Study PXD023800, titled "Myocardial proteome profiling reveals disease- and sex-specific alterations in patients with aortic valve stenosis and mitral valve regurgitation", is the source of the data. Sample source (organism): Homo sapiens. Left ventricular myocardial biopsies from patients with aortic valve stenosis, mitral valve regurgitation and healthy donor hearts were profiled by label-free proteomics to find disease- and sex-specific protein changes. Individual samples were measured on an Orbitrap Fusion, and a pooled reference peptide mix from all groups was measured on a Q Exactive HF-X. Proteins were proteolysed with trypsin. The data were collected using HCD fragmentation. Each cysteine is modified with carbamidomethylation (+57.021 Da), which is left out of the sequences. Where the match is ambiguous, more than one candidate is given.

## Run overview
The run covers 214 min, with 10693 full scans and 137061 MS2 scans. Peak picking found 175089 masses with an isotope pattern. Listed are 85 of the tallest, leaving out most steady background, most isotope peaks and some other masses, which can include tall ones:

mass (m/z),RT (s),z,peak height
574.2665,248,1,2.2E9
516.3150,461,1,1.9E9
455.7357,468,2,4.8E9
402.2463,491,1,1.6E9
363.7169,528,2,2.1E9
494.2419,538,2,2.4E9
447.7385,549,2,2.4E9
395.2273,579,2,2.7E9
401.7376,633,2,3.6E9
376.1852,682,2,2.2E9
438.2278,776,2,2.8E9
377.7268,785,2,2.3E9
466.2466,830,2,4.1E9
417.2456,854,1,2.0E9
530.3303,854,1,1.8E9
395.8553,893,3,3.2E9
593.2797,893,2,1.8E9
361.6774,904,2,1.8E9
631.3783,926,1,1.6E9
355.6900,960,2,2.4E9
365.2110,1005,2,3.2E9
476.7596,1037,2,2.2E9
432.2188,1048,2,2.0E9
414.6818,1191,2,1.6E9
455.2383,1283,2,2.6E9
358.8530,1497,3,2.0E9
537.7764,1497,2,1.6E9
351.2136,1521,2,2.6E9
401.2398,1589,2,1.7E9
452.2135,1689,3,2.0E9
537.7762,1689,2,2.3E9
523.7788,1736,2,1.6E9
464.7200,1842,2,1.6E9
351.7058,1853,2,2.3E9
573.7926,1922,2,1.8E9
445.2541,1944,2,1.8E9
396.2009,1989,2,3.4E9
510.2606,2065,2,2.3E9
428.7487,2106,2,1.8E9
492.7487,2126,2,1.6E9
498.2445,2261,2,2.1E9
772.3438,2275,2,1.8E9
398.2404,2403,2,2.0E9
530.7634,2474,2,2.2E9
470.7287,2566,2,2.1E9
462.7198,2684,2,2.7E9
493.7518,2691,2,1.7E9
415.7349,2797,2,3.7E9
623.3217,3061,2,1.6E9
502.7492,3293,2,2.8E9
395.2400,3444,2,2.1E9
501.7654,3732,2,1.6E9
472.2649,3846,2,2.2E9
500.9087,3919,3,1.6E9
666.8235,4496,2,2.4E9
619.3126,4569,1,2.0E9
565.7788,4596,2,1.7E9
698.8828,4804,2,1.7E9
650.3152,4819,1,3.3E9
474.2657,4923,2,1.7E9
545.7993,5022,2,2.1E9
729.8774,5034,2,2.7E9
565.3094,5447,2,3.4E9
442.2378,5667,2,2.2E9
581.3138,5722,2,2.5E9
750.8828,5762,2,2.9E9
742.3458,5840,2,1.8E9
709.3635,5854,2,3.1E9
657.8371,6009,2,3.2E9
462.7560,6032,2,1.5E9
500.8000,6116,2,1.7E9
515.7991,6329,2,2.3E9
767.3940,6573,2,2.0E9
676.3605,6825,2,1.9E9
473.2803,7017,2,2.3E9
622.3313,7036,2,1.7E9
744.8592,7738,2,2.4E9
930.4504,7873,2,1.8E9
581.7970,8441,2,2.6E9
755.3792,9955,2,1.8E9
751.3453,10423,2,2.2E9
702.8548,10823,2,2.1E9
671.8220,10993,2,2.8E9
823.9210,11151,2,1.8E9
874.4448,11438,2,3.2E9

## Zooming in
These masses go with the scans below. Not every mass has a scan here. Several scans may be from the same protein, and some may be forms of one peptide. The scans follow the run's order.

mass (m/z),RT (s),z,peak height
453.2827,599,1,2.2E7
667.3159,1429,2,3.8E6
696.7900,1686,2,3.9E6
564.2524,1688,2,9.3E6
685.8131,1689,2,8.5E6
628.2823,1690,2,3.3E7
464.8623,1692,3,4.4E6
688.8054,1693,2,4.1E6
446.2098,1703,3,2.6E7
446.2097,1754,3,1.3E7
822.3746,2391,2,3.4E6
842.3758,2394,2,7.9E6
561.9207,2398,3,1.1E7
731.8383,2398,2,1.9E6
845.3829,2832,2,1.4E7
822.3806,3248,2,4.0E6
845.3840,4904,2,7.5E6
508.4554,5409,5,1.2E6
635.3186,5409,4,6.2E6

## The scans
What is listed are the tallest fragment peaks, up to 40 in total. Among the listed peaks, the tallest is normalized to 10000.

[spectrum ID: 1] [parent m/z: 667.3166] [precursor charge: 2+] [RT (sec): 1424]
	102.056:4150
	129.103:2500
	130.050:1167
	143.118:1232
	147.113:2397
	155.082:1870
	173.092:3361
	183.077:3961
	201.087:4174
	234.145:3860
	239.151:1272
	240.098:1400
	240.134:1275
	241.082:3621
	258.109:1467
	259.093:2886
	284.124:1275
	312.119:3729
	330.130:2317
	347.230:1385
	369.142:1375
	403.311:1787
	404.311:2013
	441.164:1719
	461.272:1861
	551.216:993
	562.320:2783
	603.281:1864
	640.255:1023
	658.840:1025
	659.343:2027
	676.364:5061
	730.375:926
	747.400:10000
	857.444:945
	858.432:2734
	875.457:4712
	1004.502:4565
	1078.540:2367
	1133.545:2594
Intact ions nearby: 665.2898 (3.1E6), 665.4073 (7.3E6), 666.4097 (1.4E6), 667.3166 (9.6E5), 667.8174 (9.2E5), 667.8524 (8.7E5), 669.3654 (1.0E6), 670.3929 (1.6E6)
Shortlist: {"EAEEQANTNLSK": "99%"}
Annotated peaks: 102.056 [a_1], 129.103 [y_1-H2O], 147.113 [y_1], 173.092 [a_2], 183.077 [b_2-H2O], 201.087 [b_2], 234.145 [y_2], 240.098 [internal EQ-H2O], 241.082 [internal EE-H2O], 258.109 [internal EQ], 259.093 [internal EE], 312.119 [b_3-H2O], 330.130 [b_3], 347.230 [y_3], 441.164 [b_4-H2O], 461.272 [y_4], 562.320 [y_5], 640.255 [b_6-H2O], 659.343 [y_6-NH3], 676.364 [y_6], 730.375 [y_7-NH3], 747.400 [y_7], 857.444 [y_8-H2O], 858.432 [y_8-NH3], 875.457 [y_8], 1004.502 [y_9], 1133.545 [y_10]

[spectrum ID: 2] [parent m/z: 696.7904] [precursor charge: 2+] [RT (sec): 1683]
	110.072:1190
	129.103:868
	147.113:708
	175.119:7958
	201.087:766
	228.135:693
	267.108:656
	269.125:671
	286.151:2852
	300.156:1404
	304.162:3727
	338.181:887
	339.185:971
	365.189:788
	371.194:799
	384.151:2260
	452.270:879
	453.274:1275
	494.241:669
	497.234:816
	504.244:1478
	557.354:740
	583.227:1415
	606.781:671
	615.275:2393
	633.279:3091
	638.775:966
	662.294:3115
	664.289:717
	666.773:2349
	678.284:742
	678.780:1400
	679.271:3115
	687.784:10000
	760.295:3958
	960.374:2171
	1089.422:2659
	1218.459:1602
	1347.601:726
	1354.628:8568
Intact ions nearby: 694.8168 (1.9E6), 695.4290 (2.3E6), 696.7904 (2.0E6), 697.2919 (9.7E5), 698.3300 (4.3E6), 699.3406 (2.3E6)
Shortlist: {"VQHELDEAEER with a calcium ion in place of two protons (+37.947 Da) (unlocalised)": "90%"}
Annotated peaks: 110.072 [imm(H)], 175.119 [y_1], 201.087 [internal EA], 228.135 [b_2], 267.108 [internal HE], 286.151 [y_2-H2O], 304.162 [y_2], 494.241 [b_4], 504.244 [y_4], 583.227 [y_9^2], 615.275 [y_5-H2O], 633.279 [y_5], 687.784 [precursor-H2O^2], 760.295 [b_6], 960.374 [b_8], 1089.422 [b_9], 1218.459 [b_10]

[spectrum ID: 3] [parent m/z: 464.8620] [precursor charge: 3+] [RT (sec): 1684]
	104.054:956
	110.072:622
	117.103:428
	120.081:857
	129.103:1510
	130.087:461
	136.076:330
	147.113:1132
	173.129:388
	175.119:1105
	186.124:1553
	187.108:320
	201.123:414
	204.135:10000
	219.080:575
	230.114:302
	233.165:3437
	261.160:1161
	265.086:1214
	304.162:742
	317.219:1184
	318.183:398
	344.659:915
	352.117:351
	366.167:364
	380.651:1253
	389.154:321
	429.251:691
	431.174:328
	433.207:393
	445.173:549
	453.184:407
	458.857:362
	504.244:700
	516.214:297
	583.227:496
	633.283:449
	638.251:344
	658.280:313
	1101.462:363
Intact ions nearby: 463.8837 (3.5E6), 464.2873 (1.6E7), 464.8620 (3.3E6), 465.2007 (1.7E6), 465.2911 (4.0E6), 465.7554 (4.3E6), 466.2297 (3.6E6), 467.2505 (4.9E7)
Same neutral mass as scan 2, in a different charge state and at about the same time. Shared peaks include scan 2's y_1, y_2, y_4, y_5 and y_9^2.
Shortlist: {"VQHELDEAEER, carrying a calcium ion in place of two protons (+37.947 Da) at an undetermined site": "90%"}
Annotated peaks: 110.072 [imm(H)], 175.119 [y_1], 304.162 [y_2], 380.651 [b_6^2], 389.154 [y_9^3], 433.207 [y_3], 445.173 [b_7^2], 458.857 [precursor-H2O^3], 504.244 [y_4], 583.227 [y_9^2], 633.283 [y_5], 638.251 [y_10-H2O^2]

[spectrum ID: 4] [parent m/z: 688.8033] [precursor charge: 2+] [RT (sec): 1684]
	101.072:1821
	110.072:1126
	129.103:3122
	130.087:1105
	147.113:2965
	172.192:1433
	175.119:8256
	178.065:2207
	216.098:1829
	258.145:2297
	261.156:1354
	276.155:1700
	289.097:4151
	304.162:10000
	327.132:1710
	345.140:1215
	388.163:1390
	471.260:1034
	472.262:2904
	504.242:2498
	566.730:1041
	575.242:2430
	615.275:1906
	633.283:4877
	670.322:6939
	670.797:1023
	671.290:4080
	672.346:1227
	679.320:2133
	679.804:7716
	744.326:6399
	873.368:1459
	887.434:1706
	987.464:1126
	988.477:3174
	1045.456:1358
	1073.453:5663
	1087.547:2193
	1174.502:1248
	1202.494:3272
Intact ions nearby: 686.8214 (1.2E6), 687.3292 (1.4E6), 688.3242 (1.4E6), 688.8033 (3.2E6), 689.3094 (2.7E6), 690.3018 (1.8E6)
Compared with scan 3, this peptide measures about 15.97 Da lighter. The peaks in common include that scan's y_1, y_2, y_4 and y_5. Moved by the same mass, divided by the ion's charge: scan 3's y_9^2 to 575.242.
Shortlist: {"VQHELDEAEER and a sodium ion in place of a proton (+21.982 Da), position not fixed by the fragments": "90%"}
Annotated peaks: 101.072 [imm(Q)], 110.072 [imm(H)], 175.119 [y_1], 304.162 [y_2], 504.242 [y_4], 566.730 [y_9-NH3^2], 575.242 [y_9^2], 615.275 [y_5-H2O], 633.283 [y_5], 679.804 [precursor-H2O^2], 744.326 [b_6], 873.368 [b_7], 1045.456 [a_9], 1073.453 [b_9], 1174.502 [a_10], 1202.494 [b_10]

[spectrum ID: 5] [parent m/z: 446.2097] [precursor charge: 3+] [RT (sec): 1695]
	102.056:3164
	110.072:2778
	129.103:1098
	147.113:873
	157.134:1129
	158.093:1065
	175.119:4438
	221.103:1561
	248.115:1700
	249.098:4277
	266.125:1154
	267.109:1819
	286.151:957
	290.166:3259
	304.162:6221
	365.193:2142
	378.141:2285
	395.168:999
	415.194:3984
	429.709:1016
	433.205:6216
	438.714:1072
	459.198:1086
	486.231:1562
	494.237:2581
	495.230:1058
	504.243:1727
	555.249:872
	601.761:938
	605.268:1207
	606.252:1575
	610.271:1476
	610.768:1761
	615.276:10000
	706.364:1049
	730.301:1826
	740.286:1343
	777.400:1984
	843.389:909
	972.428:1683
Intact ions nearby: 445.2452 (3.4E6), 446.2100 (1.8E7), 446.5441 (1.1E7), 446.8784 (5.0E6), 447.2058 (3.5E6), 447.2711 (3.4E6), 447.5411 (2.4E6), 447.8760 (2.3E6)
Shortlist: unidentified

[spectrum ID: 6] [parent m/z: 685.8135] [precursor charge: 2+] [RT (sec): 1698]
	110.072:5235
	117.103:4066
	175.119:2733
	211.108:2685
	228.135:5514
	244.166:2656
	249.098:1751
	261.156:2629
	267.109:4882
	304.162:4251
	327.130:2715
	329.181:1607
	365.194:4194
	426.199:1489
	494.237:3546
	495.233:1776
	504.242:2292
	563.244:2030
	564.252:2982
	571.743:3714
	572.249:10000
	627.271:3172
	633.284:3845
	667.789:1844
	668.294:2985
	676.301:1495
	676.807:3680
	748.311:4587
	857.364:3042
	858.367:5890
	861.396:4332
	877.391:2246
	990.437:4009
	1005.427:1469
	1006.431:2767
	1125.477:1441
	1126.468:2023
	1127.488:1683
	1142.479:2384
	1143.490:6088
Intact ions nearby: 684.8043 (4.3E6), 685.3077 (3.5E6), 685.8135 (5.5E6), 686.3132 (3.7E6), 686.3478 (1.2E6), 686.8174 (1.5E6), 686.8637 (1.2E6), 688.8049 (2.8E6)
Shortlist: unassigned

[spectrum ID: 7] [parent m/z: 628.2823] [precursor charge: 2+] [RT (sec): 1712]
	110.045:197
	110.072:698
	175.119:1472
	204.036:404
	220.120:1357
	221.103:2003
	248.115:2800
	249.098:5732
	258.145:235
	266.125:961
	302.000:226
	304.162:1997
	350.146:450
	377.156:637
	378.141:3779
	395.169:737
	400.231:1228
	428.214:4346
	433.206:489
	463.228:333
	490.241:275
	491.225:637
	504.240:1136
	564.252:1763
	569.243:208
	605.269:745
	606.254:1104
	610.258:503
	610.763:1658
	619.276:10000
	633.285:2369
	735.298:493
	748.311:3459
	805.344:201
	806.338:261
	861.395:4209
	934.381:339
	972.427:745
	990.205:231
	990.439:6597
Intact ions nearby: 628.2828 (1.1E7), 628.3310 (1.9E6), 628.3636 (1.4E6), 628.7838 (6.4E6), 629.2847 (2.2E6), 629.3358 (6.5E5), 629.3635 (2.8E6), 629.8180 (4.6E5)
Relative to scan 4, this peptide measures about 121.04 Da lighter. Recurring here: that scan's y_1, y_2, y_4 and y_5.
Shortlist: {"QHELDEAEER": "99%"}
Annotated peaks: 110.072 [imm(H)], 175.119 [y_1], 248.115 [b_2-H2O], 249.098 [b_2-NH3], 266.125 [b_2], 304.162 [y_2], 377.156 [b_3-H2O], 378.141 [b_3-NH3], 395.169 [b_3], 433.206 [y_3], 490.241 [b_4-H2O], 491.225 [b_4-NH3], 504.240 [y_4], 564.252 [y_9^2], 605.269 [b_5-H2O], 606.254 [b_5-NH3], 619.276 [precursor-H2O^2], 633.285 [y_5], 735.298 [b_6-NH3], 748.311 [y_6], 805.344 [b_7-H2O], 806.338 [b_7-NH3], 861.395 [y_7], 972.427 [y_8-H2O], 990.439 [y_8]

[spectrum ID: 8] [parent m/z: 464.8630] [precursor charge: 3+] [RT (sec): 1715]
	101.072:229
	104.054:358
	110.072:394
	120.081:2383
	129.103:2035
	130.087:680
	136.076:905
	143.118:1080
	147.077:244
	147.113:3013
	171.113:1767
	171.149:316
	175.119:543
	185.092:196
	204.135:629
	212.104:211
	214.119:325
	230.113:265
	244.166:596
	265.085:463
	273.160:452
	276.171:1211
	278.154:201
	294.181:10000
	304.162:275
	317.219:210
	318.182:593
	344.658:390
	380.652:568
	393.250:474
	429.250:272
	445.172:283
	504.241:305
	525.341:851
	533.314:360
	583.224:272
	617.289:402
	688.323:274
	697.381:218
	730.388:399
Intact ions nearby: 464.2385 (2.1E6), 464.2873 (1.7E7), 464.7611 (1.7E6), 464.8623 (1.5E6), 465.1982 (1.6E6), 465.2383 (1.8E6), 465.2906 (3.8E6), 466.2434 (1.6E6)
Shortlist: {"VQHELDEAEER plus a calcium ion in place of two protons (+37.947 Da), site not determined": "40%", "anything else": "60%"}
Annotated peaks: 101.072 [imm(Q)], 110.072 [imm(H)], 175.119 [y_1], 304.162 [y_2], 380.652 [b_6^2], 445.172 [b_7^2], 504.241 [y_4], 583.224 [y_9^2]

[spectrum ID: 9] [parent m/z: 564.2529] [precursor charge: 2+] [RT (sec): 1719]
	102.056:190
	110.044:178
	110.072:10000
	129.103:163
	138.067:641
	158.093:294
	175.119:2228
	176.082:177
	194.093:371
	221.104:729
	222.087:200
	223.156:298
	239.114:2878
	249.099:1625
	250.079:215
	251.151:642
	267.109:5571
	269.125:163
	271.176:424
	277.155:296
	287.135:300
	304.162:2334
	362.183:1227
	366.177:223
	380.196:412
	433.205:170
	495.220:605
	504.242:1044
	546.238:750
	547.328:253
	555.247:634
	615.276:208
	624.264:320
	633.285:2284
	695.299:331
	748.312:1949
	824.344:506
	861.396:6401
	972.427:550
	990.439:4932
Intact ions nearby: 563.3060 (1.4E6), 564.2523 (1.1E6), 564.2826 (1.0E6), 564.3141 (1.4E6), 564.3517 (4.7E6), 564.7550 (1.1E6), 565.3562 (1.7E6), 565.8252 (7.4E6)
Relative to scan 7, this peptide measures about 128.06 Da lighter. The two peak together, so the shorter may have broken off the longer in the ion source. Recurring here: scan 7's y_1, y_2, y_3, y_4, y_5, y_6, y_7 and y_8. Moved by the same mass: scan 7's b_3 to 267.109 (b_2 here).
Shortlist: {"HELDEAEER": "99%"}
Annotated peaks: 102.056 [imm(E)], 110.072 [imm(H)], 158.093 [y_1-NH3], 175.119 [y_1], 239.114 [a_2], 249.099 [b_2-H2O], 267.109 [b_2], 287.135 [y_2-NH3], 304.162 [y_2], 362.183 [b_3-H2O], 380.196 [b_3], 433.205 [y_3], 495.220 [b_4], 504.242 [y_4], 555.247 [precursor-H2O^2], 615.276 [y_5-H2O], 624.264 [b_5], 633.285 [y_5], 695.299 [b_6], 748.312 [y_6], 824.344 [b_7], 861.396 [y_7], 972.427 [y_8-H2O], 990.439 [y_8]

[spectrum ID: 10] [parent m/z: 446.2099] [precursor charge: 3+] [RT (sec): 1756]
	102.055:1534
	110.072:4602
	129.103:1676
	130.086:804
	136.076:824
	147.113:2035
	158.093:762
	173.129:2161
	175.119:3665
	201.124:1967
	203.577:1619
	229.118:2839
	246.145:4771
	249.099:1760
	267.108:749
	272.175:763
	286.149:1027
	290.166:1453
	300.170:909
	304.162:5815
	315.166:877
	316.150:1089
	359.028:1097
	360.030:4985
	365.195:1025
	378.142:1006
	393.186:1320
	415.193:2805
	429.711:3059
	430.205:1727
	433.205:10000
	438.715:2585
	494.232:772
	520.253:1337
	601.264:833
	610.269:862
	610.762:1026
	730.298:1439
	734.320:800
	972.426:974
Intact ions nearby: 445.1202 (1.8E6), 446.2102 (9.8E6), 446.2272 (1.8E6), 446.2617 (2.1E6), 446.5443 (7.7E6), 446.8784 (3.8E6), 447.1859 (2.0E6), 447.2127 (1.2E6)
Relative to scan 3, this peptide measures about 55.96 Da lighter. Shared peaks include scan 3's y_1, y_2 and y_3.
Shortlist: {"VQHELD[Dehydrated]EAEER": "65%", "VQHELDE[Dehydrated]AEER": "20%", "anything else": "15%"}
The site of the modification is ambiguous.
Annotated peaks for the leading candidate: 102.055 [imm(E)], 110.072 [imm(H)], 158.093 [y_1-NH3], 175.119 [y_1], 249.099 [internal HE-H2O], 267.108 [internal HE], 286.149 [y_2-H2O], 304.162 [y_2], 365.195 [b_3], 415.193 [y_3-H2O], 433.205 [y_3], 494.232 [b_4], 610.269 [y_10-H2O^2], 610.762 [y_10-NH3^2], 730.298 [y_6], 972.426 [y_8]

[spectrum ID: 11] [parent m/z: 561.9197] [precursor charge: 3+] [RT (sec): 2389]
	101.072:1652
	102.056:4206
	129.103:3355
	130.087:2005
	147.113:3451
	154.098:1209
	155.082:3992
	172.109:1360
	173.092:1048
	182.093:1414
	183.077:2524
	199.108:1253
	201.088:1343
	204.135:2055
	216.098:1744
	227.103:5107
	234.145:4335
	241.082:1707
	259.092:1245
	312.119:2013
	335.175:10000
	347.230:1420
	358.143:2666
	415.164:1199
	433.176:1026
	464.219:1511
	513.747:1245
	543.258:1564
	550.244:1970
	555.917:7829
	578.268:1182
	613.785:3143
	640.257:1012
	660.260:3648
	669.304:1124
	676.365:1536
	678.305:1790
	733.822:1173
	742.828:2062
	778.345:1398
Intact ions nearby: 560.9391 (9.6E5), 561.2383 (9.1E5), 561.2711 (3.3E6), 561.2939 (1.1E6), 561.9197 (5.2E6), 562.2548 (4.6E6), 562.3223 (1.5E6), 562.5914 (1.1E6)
Compared with scan 1, the neutral mass is about 350.12 Da heavier. The peaks in common include that scan's y_1, y_2, y_3 and y_6.
Shortlist: {"QAEEAEEQANTNLSK with a sodium ion in place of a proton (+21.982 Da) (unlocalised)": "90%"}
Annotated peaks: 101.072 [a_1], 102.056 [imm(E)], 129.103 [y_1-H2O], 130.087 [y_1-NH3], 147.113 [y_1], 172.109 [a_2], 173.092 [internal AE-CO], 182.093 [b_2-H2O], 183.077 [b_2-NH3], 201.088 [internal AE], 216.098 [internal NT], 234.145 [y_2], 241.082 [internal EE-H2O], 259.092 [internal EE], 312.119 [b_3-NH3], 347.230 [y_3], 513.747 [y_9^2], 555.917 [precursor-H2O^3], 578.268 [y_10^2], 613.785 [y_11^2], 640.257 [b_6-H2O], 669.304 [y_12-H2O^2], 676.365 [y_6], 678.305 [y_12^2], 733.822 [y_13-H2O^2], 742.828 [y_13^2], 778.345 [y_14^2]

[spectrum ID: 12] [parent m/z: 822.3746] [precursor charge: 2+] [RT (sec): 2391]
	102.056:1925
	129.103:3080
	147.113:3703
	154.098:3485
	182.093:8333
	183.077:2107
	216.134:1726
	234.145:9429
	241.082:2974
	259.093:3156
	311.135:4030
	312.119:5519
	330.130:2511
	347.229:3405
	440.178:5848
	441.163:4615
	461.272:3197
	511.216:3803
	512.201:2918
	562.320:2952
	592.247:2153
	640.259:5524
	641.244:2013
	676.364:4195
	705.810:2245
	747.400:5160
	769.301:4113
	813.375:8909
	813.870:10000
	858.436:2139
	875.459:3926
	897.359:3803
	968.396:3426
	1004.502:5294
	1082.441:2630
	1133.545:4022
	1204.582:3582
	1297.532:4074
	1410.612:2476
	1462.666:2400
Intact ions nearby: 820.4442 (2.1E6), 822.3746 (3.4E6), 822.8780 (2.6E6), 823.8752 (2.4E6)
Relative to scan 11, this peptide measures about 40.00 Da lighter. Recurring here: that scan's y_1, y_2, y_3 and y_6.
Shortlist: {"QAEE[Dehydrated]AEEQANTNLSK": "60%", "QAEEAE[Dehydrated]EQANTNLSK": "15%", "QAE[Dehydrated]EAEEQANTNLSK": "10%", "anything else": "15%"}
The site of the modification is ambiguous.
Annotated peaks for the leading candidate: 102.056 [imm(E)], 129.103 [y_1-H2O], 147.113 [y_1], 182.093 [b_2-H2O], 183.077 [b_2-NH3], 216.134 [y_2-H2O], 234.145 [y_2], 241.082 [internal EE[Dehydrated]], 259.093 [internal EE], 311.135 [b_3-H2O], 312.119 [b_3-NH3], 330.130 [internal AEE], 347.229 [y_3], 440.178 [b_4], 441.163 [internal EE[Dehydrated]AE], 461.272 [y_4], 511.216 [b_5], 562.320 [y_5], 640.259 [b_6], 676.364 [y_6], 747.400 [y_7], 769.301 [b_7], 813.375 [precursor-H2O^2], 813.870 [precursor-NH3^2], 858.436 [y_8-NH3], 875.459 [y_8], 897.359 [b_8], 968.396 [b_9], 1004.502 [y_9], 1082.441 [b_10], 1133.545 [y_10], 1204.582 [y_11], 1297.532 [b_12], 1410.612 [b_13]

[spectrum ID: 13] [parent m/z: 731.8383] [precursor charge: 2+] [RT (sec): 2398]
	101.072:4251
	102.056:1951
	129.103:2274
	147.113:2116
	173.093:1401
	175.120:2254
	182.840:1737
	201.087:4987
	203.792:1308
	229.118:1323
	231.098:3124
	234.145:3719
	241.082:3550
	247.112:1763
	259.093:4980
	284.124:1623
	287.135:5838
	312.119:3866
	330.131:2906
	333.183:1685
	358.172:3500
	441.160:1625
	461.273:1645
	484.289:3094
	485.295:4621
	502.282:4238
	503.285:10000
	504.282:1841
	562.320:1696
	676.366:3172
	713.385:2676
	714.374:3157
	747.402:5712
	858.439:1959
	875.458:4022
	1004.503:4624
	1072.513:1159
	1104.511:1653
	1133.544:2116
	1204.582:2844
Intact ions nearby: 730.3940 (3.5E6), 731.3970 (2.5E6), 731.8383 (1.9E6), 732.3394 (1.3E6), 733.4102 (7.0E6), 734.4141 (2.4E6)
Against scan 1, the neutral mass is about 129.04 Da heavier. Shared peaks include that scan's y_2, y_4, y_5, y_6, y_7, y_8, y_9 and y_10. Shifted by that mass: scan 1's b_2 to 330.131 (b_3 here).
Shortlist: {"EEAEEQANTNLSK": "99%"}
Annotated peaks: 101.072 [imm(Q)], 102.056 [a_1], 129.103 [y_1-H2O], 147.113 [y_1], 173.093 [internal EA-CO], 201.087 [internal EA], 231.098 [a_2], 234.145 [y_2], 241.082 [b_2-H2O], 259.093 [b_2], 287.135 [internal ANT], 312.119 [b_3-H2O], 330.131 [b_3], 441.160 [b_4-H2O], 461.273 [y_4], 562.320 [y_5], 676.366 [y_6], 747.402 [y_7], 858.439 [y_8-NH3], 875.458 [y_8], 1004.503 [y_9], 1133.544 [y_10], 1204.582 [y_11]

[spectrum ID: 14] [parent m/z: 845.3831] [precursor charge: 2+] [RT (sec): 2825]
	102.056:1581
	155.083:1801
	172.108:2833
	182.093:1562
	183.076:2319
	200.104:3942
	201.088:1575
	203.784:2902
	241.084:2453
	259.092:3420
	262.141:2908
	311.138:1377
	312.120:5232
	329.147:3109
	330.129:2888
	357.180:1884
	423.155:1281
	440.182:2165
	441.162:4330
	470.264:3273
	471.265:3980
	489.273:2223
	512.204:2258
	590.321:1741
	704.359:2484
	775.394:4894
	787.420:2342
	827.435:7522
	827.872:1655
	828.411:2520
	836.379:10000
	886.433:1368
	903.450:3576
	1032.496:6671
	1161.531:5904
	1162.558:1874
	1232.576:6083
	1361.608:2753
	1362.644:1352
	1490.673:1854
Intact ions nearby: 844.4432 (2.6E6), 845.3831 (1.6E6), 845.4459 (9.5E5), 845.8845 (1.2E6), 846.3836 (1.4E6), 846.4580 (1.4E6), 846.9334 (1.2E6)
Shortlist: {"QAEEAEEQANTNLS[Formyl]K": "90%"}
Annotated peaks: 102.056 [imm(E)], 172.108 [a_2], 182.093 [b_2-H2O], 183.076 [b_2-NH3], 200.104 [b_2], 201.088 [internal AE], 241.084 [internal EE-H2O], 259.092 [internal EE], 262.141 [y_2], 311.138 [b_3-H2O], 312.120 [b_3-NH3], 329.147 [b_3], 330.129 [internal AEE], 440.182 [b_4-H2O], 441.162 [b_4-NH3], 471.265 [y_4-H2O], 489.273 [y_4], 512.204 [b_5-NH3], 590.321 [y_5], 704.359 [y_6], 775.394 [y_7], 836.379 [precursor-H2O^2], 886.433 [y_8-NH3], 903.450 [y_8], 1032.496 [y_9], 1161.531 [y_10], 1232.576 [y_11], 1361.608 [y_12], 1490.673 [y_13]

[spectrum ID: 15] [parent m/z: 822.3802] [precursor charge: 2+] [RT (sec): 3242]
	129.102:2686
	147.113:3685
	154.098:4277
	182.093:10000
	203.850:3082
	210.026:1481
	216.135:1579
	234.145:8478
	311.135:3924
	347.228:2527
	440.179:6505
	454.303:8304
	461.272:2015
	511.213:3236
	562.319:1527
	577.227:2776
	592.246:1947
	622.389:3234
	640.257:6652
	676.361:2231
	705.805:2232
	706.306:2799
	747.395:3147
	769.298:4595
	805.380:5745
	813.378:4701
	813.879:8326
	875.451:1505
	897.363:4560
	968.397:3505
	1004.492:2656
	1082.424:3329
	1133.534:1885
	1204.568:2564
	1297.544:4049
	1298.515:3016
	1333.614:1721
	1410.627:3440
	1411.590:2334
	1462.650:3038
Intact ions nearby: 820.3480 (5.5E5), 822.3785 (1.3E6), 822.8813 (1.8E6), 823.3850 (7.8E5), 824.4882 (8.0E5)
Compared with scan 11, the neutral mass is about 39.99 Da lighter. Shared peaks include that scan's y_1, y_2, y_3 and y_6.
Shortlist: {"QAE[Dehydrated]EAEEQANTNLSK": "75%", "anything else": "25%"}
Annotated peaks: 129.102 [y_1-H2O], 147.113 [y_1], 182.093 [b_2-H2O], 216.135 [y_2-H2O], 234.145 [y_2], 311.135 [b_3], 347.228 [y_3], 440.179 [b_4], 461.272 [y_4], 511.213 [b_5], 562.319 [y_5], 640.257 [b_6], 676.361 [y_6], 747.395 [y_7], 769.298 [b_7], 813.378 [precursor-H2O^2], 813.879 [precursor-NH3^2], 875.451 [y_8], 897.363 [b_8], 968.397 [b_9], 1004.492 [y_9], 1082.424 [b_10], 1133.534 [y_10], 1204.568 [y_11], 1297.544 [b_12], 1333.614 [y_12], 1410.627 [b_13]

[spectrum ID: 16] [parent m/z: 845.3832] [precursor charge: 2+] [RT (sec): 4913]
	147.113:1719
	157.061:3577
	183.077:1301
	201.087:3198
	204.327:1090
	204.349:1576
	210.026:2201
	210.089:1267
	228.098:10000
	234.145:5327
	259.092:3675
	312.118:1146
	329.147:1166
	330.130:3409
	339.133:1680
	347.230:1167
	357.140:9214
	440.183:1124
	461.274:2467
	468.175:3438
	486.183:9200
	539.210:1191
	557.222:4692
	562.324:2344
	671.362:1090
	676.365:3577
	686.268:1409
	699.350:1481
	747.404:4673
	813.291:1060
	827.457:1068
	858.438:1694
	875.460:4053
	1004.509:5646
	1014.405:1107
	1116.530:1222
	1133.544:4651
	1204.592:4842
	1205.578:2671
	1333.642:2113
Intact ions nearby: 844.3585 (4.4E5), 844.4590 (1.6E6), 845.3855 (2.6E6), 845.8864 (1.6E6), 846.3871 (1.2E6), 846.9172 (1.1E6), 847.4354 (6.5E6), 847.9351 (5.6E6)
Compared with scan 11, this peptide measures about 6.01 Da heavier. Recurring here: scan 11's y_1, y_2, y_3 and y_6.
Shortlist: {"[Formyl]-QAEEAEEQANTNLSK": "90%"}
Annotated peaks: 147.113 [y_1], 157.061 [b_1], 183.077 [internal AE-H2O], 201.087 [internal AE], 210.089 [b_2-H2O], 228.098 [b_2], 234.145 [y_2], 259.092 [internal EE], 312.118 [internal AEE-H2O], 329.147 [a_3], 330.130 [internal AEE], 339.133 [b_3-H2O], 347.230 [y_3], 357.140 [b_3], 461.274 [y_4], 468.175 [b_4-H2O], 486.183 [b_4], 539.210 [b_5-H2O], 557.222 [b_5], 562.324 [y_5], 676.365 [y_6], 686.268 [b_6], 747.404 [y_7], 858.438 [y_8-NH3], 875.460 [y_8], 1004.509 [y_9], 1014.405 [b_9], 1116.530 [y_10-NH3], 1133.544 [y_10], 1204.592 [y_11], 1333.642 [y_12]

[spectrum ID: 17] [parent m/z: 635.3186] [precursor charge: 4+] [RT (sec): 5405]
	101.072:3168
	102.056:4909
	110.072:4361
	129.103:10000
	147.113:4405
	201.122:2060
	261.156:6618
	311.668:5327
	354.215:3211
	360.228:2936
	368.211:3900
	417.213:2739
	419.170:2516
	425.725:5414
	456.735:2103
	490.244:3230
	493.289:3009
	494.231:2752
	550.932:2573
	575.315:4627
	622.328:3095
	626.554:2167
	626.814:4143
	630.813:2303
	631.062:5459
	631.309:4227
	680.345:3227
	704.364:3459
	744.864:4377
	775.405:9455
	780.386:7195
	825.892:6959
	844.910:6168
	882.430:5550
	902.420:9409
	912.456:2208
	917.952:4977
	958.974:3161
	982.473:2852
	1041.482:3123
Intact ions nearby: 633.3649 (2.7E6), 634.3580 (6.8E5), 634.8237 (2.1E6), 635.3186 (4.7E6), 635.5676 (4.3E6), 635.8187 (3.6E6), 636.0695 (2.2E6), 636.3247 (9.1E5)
Shortlist: {"KVQHELDEAEERADIAESQVNK": "99%"}
Annotated peaks: 101.072 [imm(Q)], 102.056 [imm(E)], 110.072 [imm(H)], 129.103 [y_1-H2O], 147.113 [y_1], 261.156 [y_2], 311.668 [b_5^2], 360.228 [y_3], 368.211 [b_6^2], 417.213 [b_7-NH3^2], 425.725 [b_7^2], 490.244 [b_8^2], 493.289 [b_4], 550.932 [b_14^3], 575.315 [y_5], 622.328 [b_5], 630.813 [precursor-H2O^4], 631.062 [precursor-NH3^4], 631.309 [precursor-NH3^4 M+1], 680.345 [y_12^2], 704.364 [y_6], 744.864 [y_13^2], 775.405 [y_7], 780.386 [y_14^2], 825.892 [b_14^2], 844.910 [y_15^2], 882.430 [b_15^2], 902.420 [y_16^2], 917.952 [b_16^2], 958.974 [y_17^2], 982.473 [b_17^2]

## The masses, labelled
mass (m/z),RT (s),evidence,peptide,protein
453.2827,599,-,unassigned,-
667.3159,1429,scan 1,EAEEQANTNLSK,MYH7 (or a close relative)
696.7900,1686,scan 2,"VQHELDEAEER, carrying a calcium ion in place of two protons (+37.947 Da) at an undetermined site",MYH7 (or a close relative)
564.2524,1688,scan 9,HELDEAEER,MYH7 (or a close relative)
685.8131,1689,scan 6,unassigned,-
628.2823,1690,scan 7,QHELDEAEER,MYH7 (or a close relative)
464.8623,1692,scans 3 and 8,VQHELDEAEER + a calcium ion in place of two protons (+37.947 Da) (site open),MYH7 (or a close relative)
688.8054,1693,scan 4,VQHELDEAEER + a sodium ion in place of a proton (+21.982 Da) (site open),MYH7 (or a close relative)
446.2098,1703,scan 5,unassigned,-
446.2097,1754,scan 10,VQHELD[Dehydrated]EAEER (uncertain),"MYH7 (or a close relative), if the peptide is right"
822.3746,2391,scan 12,QAEE[Dehydrated]AEEQANTNLSK (site uncertain),MYH7 (or a close relative)
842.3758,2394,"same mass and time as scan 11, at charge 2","QAEEAEEQANTNLSK, carrying a sodium ion in place of a proton (+21.982 Da) at an undetermined site",MYH7 (or a close relative)
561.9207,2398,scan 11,QAEEAEEQANTNLSK with a sodium ion in place of a proton (+21.982 Da); the site is not settled,MYH7 (or a close relative)
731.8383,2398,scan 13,EEAEEQANTNLSK,MYH7 (or a close relative)
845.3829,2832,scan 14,QAEEAEEQANTNLS[Formyl]K,MYH7 (or a close relative)
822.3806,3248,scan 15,QAE[Dehydrated]EAEEQANTNLSK (uncertain),"MYH7 (or a close relative), if the peptide is right"
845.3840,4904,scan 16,[Formyl]-QAEEAEEQANTNLSK,MYH7 (or a close relative)
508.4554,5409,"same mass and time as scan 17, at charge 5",KVQHELDEAEERADIAESQVNK,MYH7 (or a close relative)
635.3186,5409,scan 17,KVQHELDEAEERADIAESQVNK,MYH7 (or a close relative)

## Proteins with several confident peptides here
- Scans 1, 2, 3, 4, 7, 9, 11, 12, 13, 14, 16 and 17: 7 peptides of Myosin-7 (MYH7, P12883). These scans cover residues 1881-1895 and 1898-1919 of its 1935 residues. Each could also come from a close relative. Scans 8, 10 and 15 may belong here too.